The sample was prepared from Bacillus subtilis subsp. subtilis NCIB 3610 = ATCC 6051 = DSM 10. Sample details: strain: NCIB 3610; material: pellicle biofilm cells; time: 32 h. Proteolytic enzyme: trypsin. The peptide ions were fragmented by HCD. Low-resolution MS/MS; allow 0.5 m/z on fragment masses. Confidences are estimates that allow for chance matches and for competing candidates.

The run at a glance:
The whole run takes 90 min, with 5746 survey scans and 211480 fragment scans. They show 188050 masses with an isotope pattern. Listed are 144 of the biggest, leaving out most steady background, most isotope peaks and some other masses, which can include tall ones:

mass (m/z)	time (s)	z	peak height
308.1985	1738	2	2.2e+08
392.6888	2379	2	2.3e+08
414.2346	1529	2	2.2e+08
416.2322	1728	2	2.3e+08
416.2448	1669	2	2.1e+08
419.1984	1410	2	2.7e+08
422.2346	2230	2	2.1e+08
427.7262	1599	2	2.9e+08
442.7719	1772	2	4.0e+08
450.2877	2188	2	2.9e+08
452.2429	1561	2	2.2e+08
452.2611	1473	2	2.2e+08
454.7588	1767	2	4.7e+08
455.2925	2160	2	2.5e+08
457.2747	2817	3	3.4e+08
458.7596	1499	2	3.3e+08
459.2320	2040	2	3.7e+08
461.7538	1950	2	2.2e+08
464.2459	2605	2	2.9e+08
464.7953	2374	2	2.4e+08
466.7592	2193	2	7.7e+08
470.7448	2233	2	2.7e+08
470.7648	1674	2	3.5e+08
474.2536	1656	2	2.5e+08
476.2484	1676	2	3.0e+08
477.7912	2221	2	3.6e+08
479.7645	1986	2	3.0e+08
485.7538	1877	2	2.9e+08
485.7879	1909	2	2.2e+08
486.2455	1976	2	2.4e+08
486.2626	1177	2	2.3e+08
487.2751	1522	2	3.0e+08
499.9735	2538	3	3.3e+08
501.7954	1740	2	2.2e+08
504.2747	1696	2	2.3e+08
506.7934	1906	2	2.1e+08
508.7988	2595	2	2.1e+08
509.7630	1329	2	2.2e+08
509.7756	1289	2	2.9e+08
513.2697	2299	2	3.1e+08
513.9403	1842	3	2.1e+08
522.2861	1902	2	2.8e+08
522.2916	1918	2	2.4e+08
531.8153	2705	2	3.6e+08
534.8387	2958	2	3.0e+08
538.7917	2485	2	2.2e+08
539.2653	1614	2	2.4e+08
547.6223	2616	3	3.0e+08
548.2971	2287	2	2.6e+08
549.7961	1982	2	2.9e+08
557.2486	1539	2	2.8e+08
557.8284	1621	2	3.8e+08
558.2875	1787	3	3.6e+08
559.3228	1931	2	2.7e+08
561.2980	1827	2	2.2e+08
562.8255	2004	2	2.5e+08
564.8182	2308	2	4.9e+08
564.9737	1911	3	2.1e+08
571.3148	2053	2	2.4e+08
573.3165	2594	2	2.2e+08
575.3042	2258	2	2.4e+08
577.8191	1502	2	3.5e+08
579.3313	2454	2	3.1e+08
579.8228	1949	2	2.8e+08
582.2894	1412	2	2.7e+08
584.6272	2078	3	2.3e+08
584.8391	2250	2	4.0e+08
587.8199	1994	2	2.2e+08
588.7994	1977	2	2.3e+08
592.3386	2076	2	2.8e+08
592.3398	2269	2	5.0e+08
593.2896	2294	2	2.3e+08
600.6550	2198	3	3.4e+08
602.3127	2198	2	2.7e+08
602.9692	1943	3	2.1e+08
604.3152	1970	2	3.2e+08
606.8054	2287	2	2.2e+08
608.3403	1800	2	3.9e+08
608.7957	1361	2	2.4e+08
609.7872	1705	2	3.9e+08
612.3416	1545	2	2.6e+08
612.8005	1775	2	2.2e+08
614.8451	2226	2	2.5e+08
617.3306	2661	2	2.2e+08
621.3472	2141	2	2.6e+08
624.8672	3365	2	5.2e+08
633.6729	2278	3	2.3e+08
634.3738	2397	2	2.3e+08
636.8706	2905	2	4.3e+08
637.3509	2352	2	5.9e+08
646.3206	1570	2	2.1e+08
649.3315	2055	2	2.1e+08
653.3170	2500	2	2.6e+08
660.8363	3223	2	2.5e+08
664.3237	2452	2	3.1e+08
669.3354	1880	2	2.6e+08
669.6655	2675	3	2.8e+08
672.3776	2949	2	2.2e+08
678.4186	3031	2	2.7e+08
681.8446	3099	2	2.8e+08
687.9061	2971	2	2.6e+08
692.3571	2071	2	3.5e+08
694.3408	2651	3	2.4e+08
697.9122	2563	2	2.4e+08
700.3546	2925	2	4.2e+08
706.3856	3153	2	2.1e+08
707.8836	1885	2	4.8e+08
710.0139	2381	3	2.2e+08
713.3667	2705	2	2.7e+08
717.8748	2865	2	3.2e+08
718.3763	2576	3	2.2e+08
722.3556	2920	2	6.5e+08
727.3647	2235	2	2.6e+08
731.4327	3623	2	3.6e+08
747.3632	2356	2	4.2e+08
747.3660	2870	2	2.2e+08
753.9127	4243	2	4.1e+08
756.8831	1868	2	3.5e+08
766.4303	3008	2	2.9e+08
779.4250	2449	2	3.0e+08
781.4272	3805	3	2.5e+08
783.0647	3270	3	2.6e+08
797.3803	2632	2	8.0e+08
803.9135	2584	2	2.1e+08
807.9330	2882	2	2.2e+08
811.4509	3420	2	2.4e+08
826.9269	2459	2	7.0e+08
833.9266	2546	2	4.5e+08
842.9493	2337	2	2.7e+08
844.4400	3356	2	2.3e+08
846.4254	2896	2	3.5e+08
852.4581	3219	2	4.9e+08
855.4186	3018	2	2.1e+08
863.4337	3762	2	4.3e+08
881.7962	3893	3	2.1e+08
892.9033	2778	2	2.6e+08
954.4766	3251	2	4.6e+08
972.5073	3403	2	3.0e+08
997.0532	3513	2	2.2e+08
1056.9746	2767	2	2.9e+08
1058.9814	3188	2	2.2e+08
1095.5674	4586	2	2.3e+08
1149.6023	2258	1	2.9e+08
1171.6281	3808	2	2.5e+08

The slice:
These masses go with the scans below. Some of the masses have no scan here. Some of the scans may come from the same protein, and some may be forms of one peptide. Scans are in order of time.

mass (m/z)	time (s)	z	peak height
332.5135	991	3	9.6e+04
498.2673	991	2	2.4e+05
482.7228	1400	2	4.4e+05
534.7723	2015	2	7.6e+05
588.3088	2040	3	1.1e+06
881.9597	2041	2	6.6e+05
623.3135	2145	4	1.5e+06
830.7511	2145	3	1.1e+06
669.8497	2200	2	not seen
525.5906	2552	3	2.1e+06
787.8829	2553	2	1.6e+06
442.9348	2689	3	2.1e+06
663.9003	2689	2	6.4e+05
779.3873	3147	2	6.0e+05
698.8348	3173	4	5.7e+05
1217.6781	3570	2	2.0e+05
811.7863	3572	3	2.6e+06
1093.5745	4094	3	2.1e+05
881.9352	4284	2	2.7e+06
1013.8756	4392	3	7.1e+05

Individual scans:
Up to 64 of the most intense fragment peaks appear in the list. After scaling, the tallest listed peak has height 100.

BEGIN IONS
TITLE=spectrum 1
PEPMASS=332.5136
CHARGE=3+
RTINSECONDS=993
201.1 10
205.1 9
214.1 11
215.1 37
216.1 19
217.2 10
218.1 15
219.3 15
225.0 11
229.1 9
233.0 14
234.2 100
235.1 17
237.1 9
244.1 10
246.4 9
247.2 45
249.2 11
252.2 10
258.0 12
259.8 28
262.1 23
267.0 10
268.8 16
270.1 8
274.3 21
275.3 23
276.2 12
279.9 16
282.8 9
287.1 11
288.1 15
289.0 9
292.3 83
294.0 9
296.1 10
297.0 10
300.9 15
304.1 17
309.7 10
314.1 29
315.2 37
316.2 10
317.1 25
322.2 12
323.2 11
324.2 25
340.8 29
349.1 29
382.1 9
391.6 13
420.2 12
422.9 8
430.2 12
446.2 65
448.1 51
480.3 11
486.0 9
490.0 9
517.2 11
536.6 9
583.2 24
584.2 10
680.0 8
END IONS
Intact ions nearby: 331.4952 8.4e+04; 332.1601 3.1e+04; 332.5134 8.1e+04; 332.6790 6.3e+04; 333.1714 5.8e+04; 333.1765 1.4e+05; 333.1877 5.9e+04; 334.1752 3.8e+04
Match: TITPHEAAR [firm, 99%]
Source protein: Type II methyltransferase M1.BsuMI (ydiO, O34939)
Annotated peaks:
317.1: y3
446.2: y4
583.2: y5
292.3: y5²⁺
448.1: y8²⁺
215.1: b2
584.2: y5 isotope

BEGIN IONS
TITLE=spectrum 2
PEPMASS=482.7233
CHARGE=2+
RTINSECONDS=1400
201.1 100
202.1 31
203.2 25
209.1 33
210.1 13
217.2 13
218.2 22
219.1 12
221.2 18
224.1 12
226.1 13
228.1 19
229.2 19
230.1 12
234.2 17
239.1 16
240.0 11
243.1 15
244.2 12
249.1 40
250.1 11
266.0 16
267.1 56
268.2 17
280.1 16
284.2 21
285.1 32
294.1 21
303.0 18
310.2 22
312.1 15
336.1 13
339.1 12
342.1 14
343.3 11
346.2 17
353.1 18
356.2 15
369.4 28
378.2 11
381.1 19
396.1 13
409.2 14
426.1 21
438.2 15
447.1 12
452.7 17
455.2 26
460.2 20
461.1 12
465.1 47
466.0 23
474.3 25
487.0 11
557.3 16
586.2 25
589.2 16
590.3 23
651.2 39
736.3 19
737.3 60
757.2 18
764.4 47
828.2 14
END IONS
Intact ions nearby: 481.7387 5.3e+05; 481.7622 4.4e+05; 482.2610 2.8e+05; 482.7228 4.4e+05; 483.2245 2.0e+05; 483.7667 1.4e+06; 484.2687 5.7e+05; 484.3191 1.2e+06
Match: no peptide assigned

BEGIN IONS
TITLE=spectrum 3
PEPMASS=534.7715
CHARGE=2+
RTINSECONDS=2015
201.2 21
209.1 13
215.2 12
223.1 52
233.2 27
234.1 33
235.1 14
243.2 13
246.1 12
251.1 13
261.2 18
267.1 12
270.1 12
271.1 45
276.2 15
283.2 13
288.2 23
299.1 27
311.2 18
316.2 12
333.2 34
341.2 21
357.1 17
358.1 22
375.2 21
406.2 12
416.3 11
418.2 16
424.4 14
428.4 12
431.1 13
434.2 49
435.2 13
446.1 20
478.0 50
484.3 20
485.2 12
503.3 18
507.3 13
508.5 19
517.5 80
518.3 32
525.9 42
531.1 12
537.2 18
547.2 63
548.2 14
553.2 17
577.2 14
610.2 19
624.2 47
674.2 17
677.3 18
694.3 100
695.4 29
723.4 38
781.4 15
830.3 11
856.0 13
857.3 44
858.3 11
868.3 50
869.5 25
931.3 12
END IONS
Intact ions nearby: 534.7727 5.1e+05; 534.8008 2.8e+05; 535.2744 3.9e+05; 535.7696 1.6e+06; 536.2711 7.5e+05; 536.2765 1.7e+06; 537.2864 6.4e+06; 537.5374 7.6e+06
Match: NPYFLTGEK [firm, 99%]
Source protein: DNA polymerase III subunit delta (holA, P54459)
Annotated peaks:
276.2: y2
333.2: y3
434.2: y4
547.2: y5
694.3: y6
857.3: y7
478.0: y8²⁺
375.2: b3
677.3: y6-NH3
357.1: b3-H2O
358.1: b3-NH3
525.9: precursor-H2O²⁺
435.2: y4 isotope
548.2: y5 isotope
695.4: y6 isotope
858.3: y7 isotope

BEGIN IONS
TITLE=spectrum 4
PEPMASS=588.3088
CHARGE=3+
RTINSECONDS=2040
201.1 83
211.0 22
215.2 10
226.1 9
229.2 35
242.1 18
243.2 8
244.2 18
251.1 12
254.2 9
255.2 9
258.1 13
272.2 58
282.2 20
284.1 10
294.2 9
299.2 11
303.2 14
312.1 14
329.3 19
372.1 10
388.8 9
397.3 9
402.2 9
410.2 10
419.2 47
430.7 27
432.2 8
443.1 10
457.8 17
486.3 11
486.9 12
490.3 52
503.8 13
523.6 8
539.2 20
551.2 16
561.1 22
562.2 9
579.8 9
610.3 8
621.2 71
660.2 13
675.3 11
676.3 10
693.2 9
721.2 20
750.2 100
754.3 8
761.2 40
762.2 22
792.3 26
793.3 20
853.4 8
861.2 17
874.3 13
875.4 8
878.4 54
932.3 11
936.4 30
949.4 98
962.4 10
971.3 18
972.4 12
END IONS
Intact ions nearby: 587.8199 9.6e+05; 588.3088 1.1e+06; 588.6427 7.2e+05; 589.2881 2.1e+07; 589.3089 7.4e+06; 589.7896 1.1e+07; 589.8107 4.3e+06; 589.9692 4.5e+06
Match: HINGELGAPLTVEEQR [firm, 99%]
Source protein: Type II methyltransferase M1.BsuMI (ydiO, O34939)
Annotated peaks:
303.2: y2
432.2: y3
561.1: y4
660.2: y5
761.2: y6
874.3: y7
971.3: y8
486.3: y8²⁺
251.1: b2
551.2: b5
721.2: b7
792.3: b8
562.2: y4 isotope
762.2: y6 isotope
875.4: y7 isotope
972.4: y8 isotope

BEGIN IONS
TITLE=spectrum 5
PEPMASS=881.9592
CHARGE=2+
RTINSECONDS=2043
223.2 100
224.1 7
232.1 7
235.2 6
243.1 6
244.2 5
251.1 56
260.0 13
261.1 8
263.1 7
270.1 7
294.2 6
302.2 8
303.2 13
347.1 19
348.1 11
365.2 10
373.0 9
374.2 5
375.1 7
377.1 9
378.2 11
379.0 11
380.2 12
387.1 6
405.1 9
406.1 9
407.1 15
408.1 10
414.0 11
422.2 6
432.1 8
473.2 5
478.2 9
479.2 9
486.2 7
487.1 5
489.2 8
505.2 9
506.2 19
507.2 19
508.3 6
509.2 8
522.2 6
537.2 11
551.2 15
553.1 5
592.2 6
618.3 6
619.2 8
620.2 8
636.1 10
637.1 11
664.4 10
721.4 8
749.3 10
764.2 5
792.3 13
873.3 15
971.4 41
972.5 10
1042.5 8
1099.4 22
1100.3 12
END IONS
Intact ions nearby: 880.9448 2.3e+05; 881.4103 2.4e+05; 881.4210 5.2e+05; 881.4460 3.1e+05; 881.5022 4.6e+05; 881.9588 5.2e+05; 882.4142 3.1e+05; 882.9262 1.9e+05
The same neutral mass as scan 4, in a different charge state and at about the same time. Shared peaks include scan 4's b2, b5, b7, b8, y2, y3, y8 and y8²⁺.
Match: HINGELGAPLTVEEQR [firm, 99%]
Source protein: Type II methyltransferase M1.BsuMI (ydiO, O34939)
Annotated peaks:
303.2: y2
432.1: y3
971.4: y8
486.2: y8²⁺
1042.5: y9
1099.4: y10
251.1: b2
365.2: b3
422.2: b4
551.2: b5
664.4: b6
721.4: b7
792.3: b8
347.1: b3-H2O
405.1: b4-NH3
223.2: a2
764.2: a8
972.5: y8 isotope
1100.3: y10 isotope

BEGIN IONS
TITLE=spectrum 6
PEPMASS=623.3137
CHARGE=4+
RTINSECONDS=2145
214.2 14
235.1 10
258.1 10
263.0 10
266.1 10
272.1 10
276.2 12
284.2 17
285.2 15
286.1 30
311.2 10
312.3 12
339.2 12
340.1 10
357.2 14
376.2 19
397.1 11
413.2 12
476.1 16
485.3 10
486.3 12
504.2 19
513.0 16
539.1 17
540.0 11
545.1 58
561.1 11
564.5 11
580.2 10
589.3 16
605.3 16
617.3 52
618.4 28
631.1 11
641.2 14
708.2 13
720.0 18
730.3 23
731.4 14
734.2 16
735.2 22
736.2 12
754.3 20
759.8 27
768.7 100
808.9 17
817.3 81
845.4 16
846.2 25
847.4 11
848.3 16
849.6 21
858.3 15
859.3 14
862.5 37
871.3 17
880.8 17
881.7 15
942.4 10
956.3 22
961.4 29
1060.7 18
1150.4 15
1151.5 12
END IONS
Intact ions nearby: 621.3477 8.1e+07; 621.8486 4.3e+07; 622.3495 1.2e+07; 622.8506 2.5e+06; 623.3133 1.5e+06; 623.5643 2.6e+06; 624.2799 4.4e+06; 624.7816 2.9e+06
Match: KIDFILAGPPC[Carbamidomethyl]QGHSDLNNHTR [firm, 99%]
Source protein: Type II methyltransferase M1.BsuMI (ydiO, O34939)
Annotated peaks:
413.2: y3
641.2: y5
754.3: y6
956.3: y8
1150.4: y10
720.0: y12²⁺
768.7: y13²⁺
817.3: y14²⁺
545.1: y14³⁺
845.4: y15²⁺
880.8: y16²⁺
357.2: b3
504.2: b4
617.3: b5
730.3: b6
214.2: a2
589.3: a5
618.4: b5 isotope
731.4: b6 isotope
1151.5: y10 isotope

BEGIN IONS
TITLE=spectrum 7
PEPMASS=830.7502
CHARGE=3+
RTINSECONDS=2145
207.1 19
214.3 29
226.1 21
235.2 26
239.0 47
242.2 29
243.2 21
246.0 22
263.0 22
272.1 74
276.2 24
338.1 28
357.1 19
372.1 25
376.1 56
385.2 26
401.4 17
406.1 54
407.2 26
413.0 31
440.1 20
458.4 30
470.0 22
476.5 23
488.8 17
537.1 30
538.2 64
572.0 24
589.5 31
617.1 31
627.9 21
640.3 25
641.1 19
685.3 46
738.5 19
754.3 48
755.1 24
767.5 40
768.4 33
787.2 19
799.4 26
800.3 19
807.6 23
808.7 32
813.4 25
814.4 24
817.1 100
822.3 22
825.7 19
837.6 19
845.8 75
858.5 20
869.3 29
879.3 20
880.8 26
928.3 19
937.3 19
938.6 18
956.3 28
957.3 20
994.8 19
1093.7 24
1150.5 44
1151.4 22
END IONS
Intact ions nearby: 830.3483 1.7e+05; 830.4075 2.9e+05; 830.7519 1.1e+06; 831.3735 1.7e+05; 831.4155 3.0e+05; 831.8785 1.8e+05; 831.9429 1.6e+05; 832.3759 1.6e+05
Same neutral mass as scan 6, at another charge and at about the same time. Shared peaks include that scan's b5, y3, y6, y8, y10, y14²⁺, y15²⁺ and y16²⁺.
Match: KIDFILAGPPC[Carbamidomethyl]QGHSDLNNHTR [firm, 99%]
Source protein: Type II methyltransferase M1.BsuMI (ydiO, O34939)
Annotated peaks:
276.2: y2
413.0: y3
207.1: y3²⁺
754.3: y6
869.3: y7
956.3: y8
1150.5: y10
817.1: y14²⁺
845.8: y15²⁺
880.8: y16²⁺
242.2: b2
357.1: b3
617.1: b5
401.4: b7²⁺
858.5: b8
937.3: y17²⁺ or b9-H2O
755.1: y6 isotope
957.3: y8 isotope
1151.4: y10 isotope

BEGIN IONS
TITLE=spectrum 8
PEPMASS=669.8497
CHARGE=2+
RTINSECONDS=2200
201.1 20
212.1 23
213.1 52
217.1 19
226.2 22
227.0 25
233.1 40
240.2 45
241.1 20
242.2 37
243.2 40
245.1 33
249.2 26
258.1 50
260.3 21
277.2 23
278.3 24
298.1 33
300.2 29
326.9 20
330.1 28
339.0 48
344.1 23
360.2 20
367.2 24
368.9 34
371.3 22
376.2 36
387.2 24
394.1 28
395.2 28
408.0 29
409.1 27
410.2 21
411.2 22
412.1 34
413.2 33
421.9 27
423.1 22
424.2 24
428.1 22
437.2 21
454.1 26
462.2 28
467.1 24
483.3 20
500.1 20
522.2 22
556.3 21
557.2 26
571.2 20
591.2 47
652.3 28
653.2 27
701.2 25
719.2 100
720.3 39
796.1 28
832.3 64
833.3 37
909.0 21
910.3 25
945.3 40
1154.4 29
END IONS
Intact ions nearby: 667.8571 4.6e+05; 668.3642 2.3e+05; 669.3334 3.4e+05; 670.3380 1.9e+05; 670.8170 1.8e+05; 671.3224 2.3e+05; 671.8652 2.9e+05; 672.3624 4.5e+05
Match: ETYLLQETVSR [fair, 75%]
Source protein: DNA polymerase III subunit delta (holA, P54459), if the peptide is right
Annotated peaks:
462.2: y4
591.2: y5
719.2: y6
360.2: y6²⁺
832.3: y7
945.3: y8
394.1: b3
344.1: y3-NH3
701.2: y6-H2O
720.3: y6 isotope
833.3: y7 isotope

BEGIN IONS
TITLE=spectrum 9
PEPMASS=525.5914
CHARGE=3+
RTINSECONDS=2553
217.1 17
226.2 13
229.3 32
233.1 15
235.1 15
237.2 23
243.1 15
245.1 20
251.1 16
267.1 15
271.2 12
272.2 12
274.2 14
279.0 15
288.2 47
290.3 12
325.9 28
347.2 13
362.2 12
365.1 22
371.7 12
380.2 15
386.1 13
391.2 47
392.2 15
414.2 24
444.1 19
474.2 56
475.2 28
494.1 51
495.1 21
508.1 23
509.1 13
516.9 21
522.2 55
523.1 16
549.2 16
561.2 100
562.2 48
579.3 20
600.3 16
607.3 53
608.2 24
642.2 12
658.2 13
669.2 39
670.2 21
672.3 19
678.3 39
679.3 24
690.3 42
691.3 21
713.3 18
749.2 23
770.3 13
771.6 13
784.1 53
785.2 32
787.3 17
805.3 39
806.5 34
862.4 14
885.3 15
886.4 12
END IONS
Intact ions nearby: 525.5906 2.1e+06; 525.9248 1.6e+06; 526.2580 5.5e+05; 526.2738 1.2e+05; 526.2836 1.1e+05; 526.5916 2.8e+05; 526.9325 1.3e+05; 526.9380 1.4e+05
Match: NLHELYDESWLR [firm, 99%]
Source protein: Type II methyltransferase M1.BsuMI (ydiO, O34939)
Annotated peaks:
288.2: y2
474.2: y3
561.2: y4
690.3: y5
805.3: y6
365.1: b3
494.1: b4
607.3: b5
770.3: b6
386.1: b6²⁺
885.3: b7
672.3: y5-H2O
579.3: a5
495.1: b4 isotope
562.2: y4 isotope
608.2: b5 isotope
691.3: y5 isotope

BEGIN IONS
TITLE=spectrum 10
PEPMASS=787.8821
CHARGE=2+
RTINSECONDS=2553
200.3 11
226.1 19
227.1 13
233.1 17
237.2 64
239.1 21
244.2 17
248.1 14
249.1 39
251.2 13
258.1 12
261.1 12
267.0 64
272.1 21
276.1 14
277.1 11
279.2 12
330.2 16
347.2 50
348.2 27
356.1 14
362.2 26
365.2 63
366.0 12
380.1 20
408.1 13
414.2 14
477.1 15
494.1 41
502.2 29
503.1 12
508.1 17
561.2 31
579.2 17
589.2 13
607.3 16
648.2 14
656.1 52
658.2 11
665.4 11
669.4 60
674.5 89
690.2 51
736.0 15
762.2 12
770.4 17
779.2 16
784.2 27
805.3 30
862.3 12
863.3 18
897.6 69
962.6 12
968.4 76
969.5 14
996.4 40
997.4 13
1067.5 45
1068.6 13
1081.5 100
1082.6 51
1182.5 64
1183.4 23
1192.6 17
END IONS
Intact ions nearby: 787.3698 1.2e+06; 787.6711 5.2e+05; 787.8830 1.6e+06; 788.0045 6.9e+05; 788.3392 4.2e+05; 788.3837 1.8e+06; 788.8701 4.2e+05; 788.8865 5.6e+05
The same neutral mass as scan 9, at another charge and at about the same time. The peaks in common include scan 9's b3, b4, b5, b6, y4, y5 and y6.
Match: NLHELYDESWLR [firm, 99%]
Source protein: Type II methyltransferase M1.BsuMI (ydiO, O34939)
Annotated peaks:
561.2: y4
690.2: y5
805.3: y6
968.4: y7
1081.5: y8
674.5: y10²⁺
365.2: b3
494.1: b4
607.3: b5
770.4: b6
347.2: b3-H2O
477.1: b4-NH3
589.2: b5-H2O
579.2: a5
366.0: b3 isotope
969.5: y7 isotope
1082.6: y8 isotope

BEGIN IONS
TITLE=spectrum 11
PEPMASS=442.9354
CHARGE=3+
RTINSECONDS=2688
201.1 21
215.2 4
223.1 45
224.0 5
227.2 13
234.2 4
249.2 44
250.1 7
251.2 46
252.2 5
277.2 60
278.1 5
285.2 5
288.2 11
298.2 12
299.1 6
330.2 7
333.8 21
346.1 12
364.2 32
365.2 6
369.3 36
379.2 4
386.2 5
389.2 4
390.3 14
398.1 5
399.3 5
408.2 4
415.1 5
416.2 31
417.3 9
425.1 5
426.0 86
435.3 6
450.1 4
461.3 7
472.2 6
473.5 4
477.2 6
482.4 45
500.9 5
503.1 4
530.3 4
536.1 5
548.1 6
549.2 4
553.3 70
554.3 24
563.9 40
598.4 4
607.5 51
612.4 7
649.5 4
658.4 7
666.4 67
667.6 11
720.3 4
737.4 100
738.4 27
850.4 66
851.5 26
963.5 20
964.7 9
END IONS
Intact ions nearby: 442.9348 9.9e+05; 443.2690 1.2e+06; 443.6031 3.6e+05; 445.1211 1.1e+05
Match: LSYLLALHQLR [firm, 99%]
Source protein: Type II methyltransferase M1.BsuMI (ydiO, O34939)
Annotated peaks:
288.2: y2
416.2: y3
553.3: y4
277.2: y4²⁺
666.4: y5
333.8: y5²⁺
223.1: y5³⁺
737.4: y6
369.3: y6²⁺
850.4: y7
426.0: y7²⁺
963.5: y8
482.4: y8²⁺
563.9: y9²⁺
607.5: y10²⁺
201.1: b2
364.2: b3
477.2: b4
346.1: b3-H2O
365.2: b3 isotope
417.3: y3 isotope
554.3: y4 isotope
738.4: y6 isotope
851.5: y7 isotope
964.7: y8 isotope

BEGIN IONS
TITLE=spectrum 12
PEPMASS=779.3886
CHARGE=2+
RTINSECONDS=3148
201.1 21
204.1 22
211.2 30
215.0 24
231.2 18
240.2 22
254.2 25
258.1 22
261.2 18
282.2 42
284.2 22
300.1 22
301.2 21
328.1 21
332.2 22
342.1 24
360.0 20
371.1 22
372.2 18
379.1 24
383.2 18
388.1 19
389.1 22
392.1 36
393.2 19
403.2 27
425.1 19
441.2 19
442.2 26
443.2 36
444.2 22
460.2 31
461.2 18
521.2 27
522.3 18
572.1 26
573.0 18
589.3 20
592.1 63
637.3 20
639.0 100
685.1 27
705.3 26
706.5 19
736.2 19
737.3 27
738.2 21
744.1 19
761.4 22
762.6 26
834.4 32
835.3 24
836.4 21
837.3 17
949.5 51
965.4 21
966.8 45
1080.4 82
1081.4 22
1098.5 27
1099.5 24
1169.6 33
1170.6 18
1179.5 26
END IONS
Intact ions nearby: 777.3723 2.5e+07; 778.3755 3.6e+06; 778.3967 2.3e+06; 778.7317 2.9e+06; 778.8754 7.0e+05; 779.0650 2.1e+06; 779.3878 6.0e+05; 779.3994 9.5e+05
Match: APLPVMDEIAEGMGK [firm, 99%]
Source protein: Uncharacterized protein YdbA (ydbA, P96596)
Annotated peaks:
204.1: y2
392.1: y4
521.2: y5
592.1: y6
705.3: y7
834.4: y8
949.5: y9
1080.4: y10
1179.5: y11
639.0: y12²⁺
282.2: b3
379.1: b4
460.2: b5-H2O
254.2: a3
1081.4: y10 isotope

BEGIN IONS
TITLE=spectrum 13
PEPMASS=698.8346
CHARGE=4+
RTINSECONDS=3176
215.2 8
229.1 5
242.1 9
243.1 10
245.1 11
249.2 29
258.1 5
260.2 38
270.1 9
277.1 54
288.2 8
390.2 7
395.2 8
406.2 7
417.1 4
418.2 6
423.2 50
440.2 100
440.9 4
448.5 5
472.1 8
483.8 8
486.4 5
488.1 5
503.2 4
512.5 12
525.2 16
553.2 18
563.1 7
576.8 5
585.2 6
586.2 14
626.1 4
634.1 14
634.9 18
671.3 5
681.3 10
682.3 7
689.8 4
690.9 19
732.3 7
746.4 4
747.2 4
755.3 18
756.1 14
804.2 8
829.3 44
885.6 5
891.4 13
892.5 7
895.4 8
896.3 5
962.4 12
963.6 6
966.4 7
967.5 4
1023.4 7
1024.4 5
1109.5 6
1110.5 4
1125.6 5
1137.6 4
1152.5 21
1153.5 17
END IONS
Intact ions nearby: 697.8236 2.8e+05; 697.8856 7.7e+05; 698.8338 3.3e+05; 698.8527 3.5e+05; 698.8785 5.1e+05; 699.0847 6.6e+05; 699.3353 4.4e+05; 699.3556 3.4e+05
Match: IEYLFENNLFELPNSERPDC[Carbamidomethyl]HR [firm, 99%]
Source protein: Type II methyltransferase M1.BsuMI (ydiO, O34939)
Annotated peaks:
472.1: y3
690.9: y11²⁺
755.3: y12²⁺
829.3: y13²⁺
553.2: y13³⁺
885.6: y14²⁺
1137.6: y18²⁺
243.1: b2
406.2: b3
260.2: b4²⁺
1023.4: b8
512.5: b8²⁺
891.4: b7-H2O
215.2: a2
1024.4: b8 isotope

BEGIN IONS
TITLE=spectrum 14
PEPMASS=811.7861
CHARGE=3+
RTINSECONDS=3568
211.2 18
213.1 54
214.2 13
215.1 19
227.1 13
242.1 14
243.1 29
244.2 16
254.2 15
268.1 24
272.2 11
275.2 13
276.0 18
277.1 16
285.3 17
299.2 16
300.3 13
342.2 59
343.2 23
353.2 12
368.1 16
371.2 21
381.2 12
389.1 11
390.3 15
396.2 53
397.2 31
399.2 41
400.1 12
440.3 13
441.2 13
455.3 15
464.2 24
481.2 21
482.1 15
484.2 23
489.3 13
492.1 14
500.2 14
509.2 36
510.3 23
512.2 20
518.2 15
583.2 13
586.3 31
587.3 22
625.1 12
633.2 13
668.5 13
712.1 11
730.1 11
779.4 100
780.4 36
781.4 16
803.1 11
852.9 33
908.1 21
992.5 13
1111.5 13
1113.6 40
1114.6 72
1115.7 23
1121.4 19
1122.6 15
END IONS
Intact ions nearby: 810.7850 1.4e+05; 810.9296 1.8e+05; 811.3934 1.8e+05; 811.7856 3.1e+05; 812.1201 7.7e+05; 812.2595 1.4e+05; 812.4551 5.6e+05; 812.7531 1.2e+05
Match: VIELFQPSSVLVENVPGIIHDK [firm, 99%]
Source protein: Type II methyltransferase M1.BsuMI (ydiO, O34939)
Annotated peaks:
399.2: y3
512.2: y4
779.4: y7
390.3: y7²⁺
992.5: y9
1121.4: y10
852.9: y16²⁺
1111.5: y20²⁺
213.1: b2
342.2: b3
455.3: b4
381.2: y3-H2O
400.1: y3 isotope
780.4: y7 isotope
1122.6: y10 isotope

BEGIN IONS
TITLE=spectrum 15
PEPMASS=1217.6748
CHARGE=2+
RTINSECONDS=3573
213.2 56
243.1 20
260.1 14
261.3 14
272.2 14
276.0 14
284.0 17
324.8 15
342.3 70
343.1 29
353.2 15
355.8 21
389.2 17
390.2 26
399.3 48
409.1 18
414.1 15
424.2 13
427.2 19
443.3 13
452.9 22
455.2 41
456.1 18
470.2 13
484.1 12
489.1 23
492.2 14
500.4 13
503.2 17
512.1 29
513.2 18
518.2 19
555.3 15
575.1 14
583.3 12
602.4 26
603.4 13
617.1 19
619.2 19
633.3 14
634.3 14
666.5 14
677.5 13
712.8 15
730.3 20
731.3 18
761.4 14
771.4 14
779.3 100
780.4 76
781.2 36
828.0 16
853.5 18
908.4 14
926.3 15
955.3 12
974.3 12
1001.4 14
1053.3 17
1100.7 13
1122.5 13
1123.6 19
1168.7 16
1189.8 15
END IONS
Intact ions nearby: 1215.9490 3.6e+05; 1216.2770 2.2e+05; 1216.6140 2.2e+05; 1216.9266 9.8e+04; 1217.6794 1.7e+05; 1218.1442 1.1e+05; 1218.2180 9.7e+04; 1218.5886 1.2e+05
Match: VIELFQPSSVLVENVPGIIHDK as its M+1 isotope [good, 85%]; alternatively VIELFQPSSVLVEN[Deamidated]VPGIIHDK [speculative, 10%]
A deamidated peptide is hard to tell from a heavier isotope of the unmodified one.
Source protein: Type II methyltransferase M1.BsuMI (ydiO, O34939)
Annotated peaks for the first candidate:
399.3: y3
512.1: y4
779.3: y7
213.2: b2
342.3: b3
455.2: b4
602.4: b5
730.3: b6
1001.4: b9
1100.7: b10
761.4: y7-H2O
427.2: a4
603.4: b5 isotope

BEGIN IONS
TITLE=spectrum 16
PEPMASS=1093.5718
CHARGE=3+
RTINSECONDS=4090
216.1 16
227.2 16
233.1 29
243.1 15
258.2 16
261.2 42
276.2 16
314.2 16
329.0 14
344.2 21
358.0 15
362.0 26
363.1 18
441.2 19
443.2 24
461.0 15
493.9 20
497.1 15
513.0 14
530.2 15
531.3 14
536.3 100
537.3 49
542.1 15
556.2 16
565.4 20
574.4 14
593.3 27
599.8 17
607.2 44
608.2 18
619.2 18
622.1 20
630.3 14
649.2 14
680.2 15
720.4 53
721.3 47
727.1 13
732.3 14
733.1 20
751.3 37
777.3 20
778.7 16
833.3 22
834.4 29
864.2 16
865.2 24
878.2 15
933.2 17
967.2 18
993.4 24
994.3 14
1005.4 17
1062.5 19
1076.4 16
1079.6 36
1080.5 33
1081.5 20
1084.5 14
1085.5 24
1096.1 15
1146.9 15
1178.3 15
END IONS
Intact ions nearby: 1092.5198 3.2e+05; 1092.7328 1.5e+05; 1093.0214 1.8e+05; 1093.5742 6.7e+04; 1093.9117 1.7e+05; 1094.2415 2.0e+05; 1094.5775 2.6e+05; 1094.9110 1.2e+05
Match: IEHNVSALESYIQSPAPYTVFVLLAPYEK [firm, 99%]
Source protein: DNA polymerase III subunit delta (holA, P54459)
Annotated peaks:
276.2: y2
536.3: y4
607.2: y5
720.4: y6
833.3: y7
1079.6: y9
243.1: b2
593.3: b5
680.2: b6
751.3: b7
993.4: b9
1062.5: b10-H2O or y9-NH3
608.2: y5 isotope
994.3: b9 isotope

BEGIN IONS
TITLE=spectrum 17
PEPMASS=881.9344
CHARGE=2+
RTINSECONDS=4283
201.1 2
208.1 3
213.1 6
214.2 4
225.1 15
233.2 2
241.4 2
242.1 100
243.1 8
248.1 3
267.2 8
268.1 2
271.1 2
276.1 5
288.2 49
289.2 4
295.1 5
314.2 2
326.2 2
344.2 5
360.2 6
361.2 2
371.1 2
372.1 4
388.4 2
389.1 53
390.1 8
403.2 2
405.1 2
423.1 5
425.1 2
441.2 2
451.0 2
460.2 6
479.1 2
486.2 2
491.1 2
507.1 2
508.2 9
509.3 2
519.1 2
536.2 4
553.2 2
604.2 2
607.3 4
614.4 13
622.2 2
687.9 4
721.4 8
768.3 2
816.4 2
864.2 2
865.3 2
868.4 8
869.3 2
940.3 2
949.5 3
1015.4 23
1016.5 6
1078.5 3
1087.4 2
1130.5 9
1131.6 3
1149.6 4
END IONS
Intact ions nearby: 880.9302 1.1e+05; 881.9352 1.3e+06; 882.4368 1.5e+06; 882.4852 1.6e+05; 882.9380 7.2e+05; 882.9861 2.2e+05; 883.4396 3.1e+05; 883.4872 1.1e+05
Match: IQFFPDFFNFGDLR [firm, 99%]
Source protein: Type II methyltransferase M1.BsuMI (ydiO, O34939)
Annotated peaks:
288.2: y2
460.2: y4
607.3: y5
721.4: y6
868.4: y7
1015.4: y8
1130.5: y9
614.4: y10²⁺
687.9: y11²⁺
242.1: b2
389.1: b3
536.2: b4
271.1: y2-NH3
225.1: b2-NH3
371.1: b3-H2O
372.1: b3-NH3
508.2: a4 or y8²⁺
390.1: b3 isotope
869.3: y7 isotope
1016.5: y8 isotope
1131.6: y9 isotope

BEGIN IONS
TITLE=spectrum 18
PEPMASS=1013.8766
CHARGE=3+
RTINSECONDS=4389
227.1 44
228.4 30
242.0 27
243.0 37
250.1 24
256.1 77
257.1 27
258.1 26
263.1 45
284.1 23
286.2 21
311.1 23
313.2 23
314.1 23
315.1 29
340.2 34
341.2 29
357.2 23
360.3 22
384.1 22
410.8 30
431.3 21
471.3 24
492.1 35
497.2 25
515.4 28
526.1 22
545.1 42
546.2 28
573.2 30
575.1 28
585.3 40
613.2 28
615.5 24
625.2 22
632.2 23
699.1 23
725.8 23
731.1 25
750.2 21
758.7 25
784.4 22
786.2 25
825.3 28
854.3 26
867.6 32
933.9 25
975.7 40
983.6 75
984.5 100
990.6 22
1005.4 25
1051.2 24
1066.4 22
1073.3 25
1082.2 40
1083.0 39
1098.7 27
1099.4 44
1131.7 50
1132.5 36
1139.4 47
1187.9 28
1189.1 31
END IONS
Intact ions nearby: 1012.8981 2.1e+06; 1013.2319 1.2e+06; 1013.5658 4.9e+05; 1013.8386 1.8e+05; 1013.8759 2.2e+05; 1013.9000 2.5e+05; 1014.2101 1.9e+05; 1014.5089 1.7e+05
Match: unidentified

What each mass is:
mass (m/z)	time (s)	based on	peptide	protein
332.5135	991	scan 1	TITPHEAAR	ydiO
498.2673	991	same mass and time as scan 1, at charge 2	TITPHEAAR	ydiO
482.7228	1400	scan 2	unknown	-
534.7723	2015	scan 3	NPYFLTGEK	holA
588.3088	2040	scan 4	HINGELGAPLTVEEQR	ydiO
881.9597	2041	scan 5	HINGELGAPLTVEEQR	ydiO
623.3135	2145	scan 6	KIDFILAGPPC[Carbamidomethyl]QGHSDLNNHTR	ydiO
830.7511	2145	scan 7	KIDFILAGPPC[Carbamidomethyl]QGHSDLNNHTR	ydiO
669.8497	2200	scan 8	ETYLLQETVSR (uncertain)	holA, if the peptide is right
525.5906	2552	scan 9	NLHELYDESWLR	ydiO
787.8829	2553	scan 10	NLHELYDESWLR	ydiO
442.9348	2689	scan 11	LSYLLALHQLR	ydiO
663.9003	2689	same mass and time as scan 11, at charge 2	LSYLLALHQLR	ydiO
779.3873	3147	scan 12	APLPVMDEIAEGMGK	ydbA
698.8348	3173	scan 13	IEYLFENNLFELPNSERPDC[Carbamidomethyl]HR	ydiO
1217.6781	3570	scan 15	VIELFQPSSVLVENVPGIIHDK as its M+1 isotope	ydiO
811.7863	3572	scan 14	VIELFQPSSVLVENVPGIIHDK	ydiO
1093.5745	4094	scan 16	IEHNVSALESYIQSPAPYTVFVLLAPYEK	holA
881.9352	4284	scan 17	IQFFPDFFNFGDLR	ydiO
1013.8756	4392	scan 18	unknown	-

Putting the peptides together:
- Scans 1, 4, 5, 6, 7, 9, 10, 11, 13, 14, 15 and 17: 8 peptides of Type II methyltransferase M1.BsuMI (ydiO, O34939). These scans cover residues 59-70, 144-159, 166-187, 202-223, 316-337, 379-401 and 417-427 of its 427 residues.
- Scans 3 and 16: 2 peptides of DNA polymerase III subunit delta (holA, P54459). These scans cover residues 82-90 and 95-123 of its 347 residues. Scan 8 may belong here too.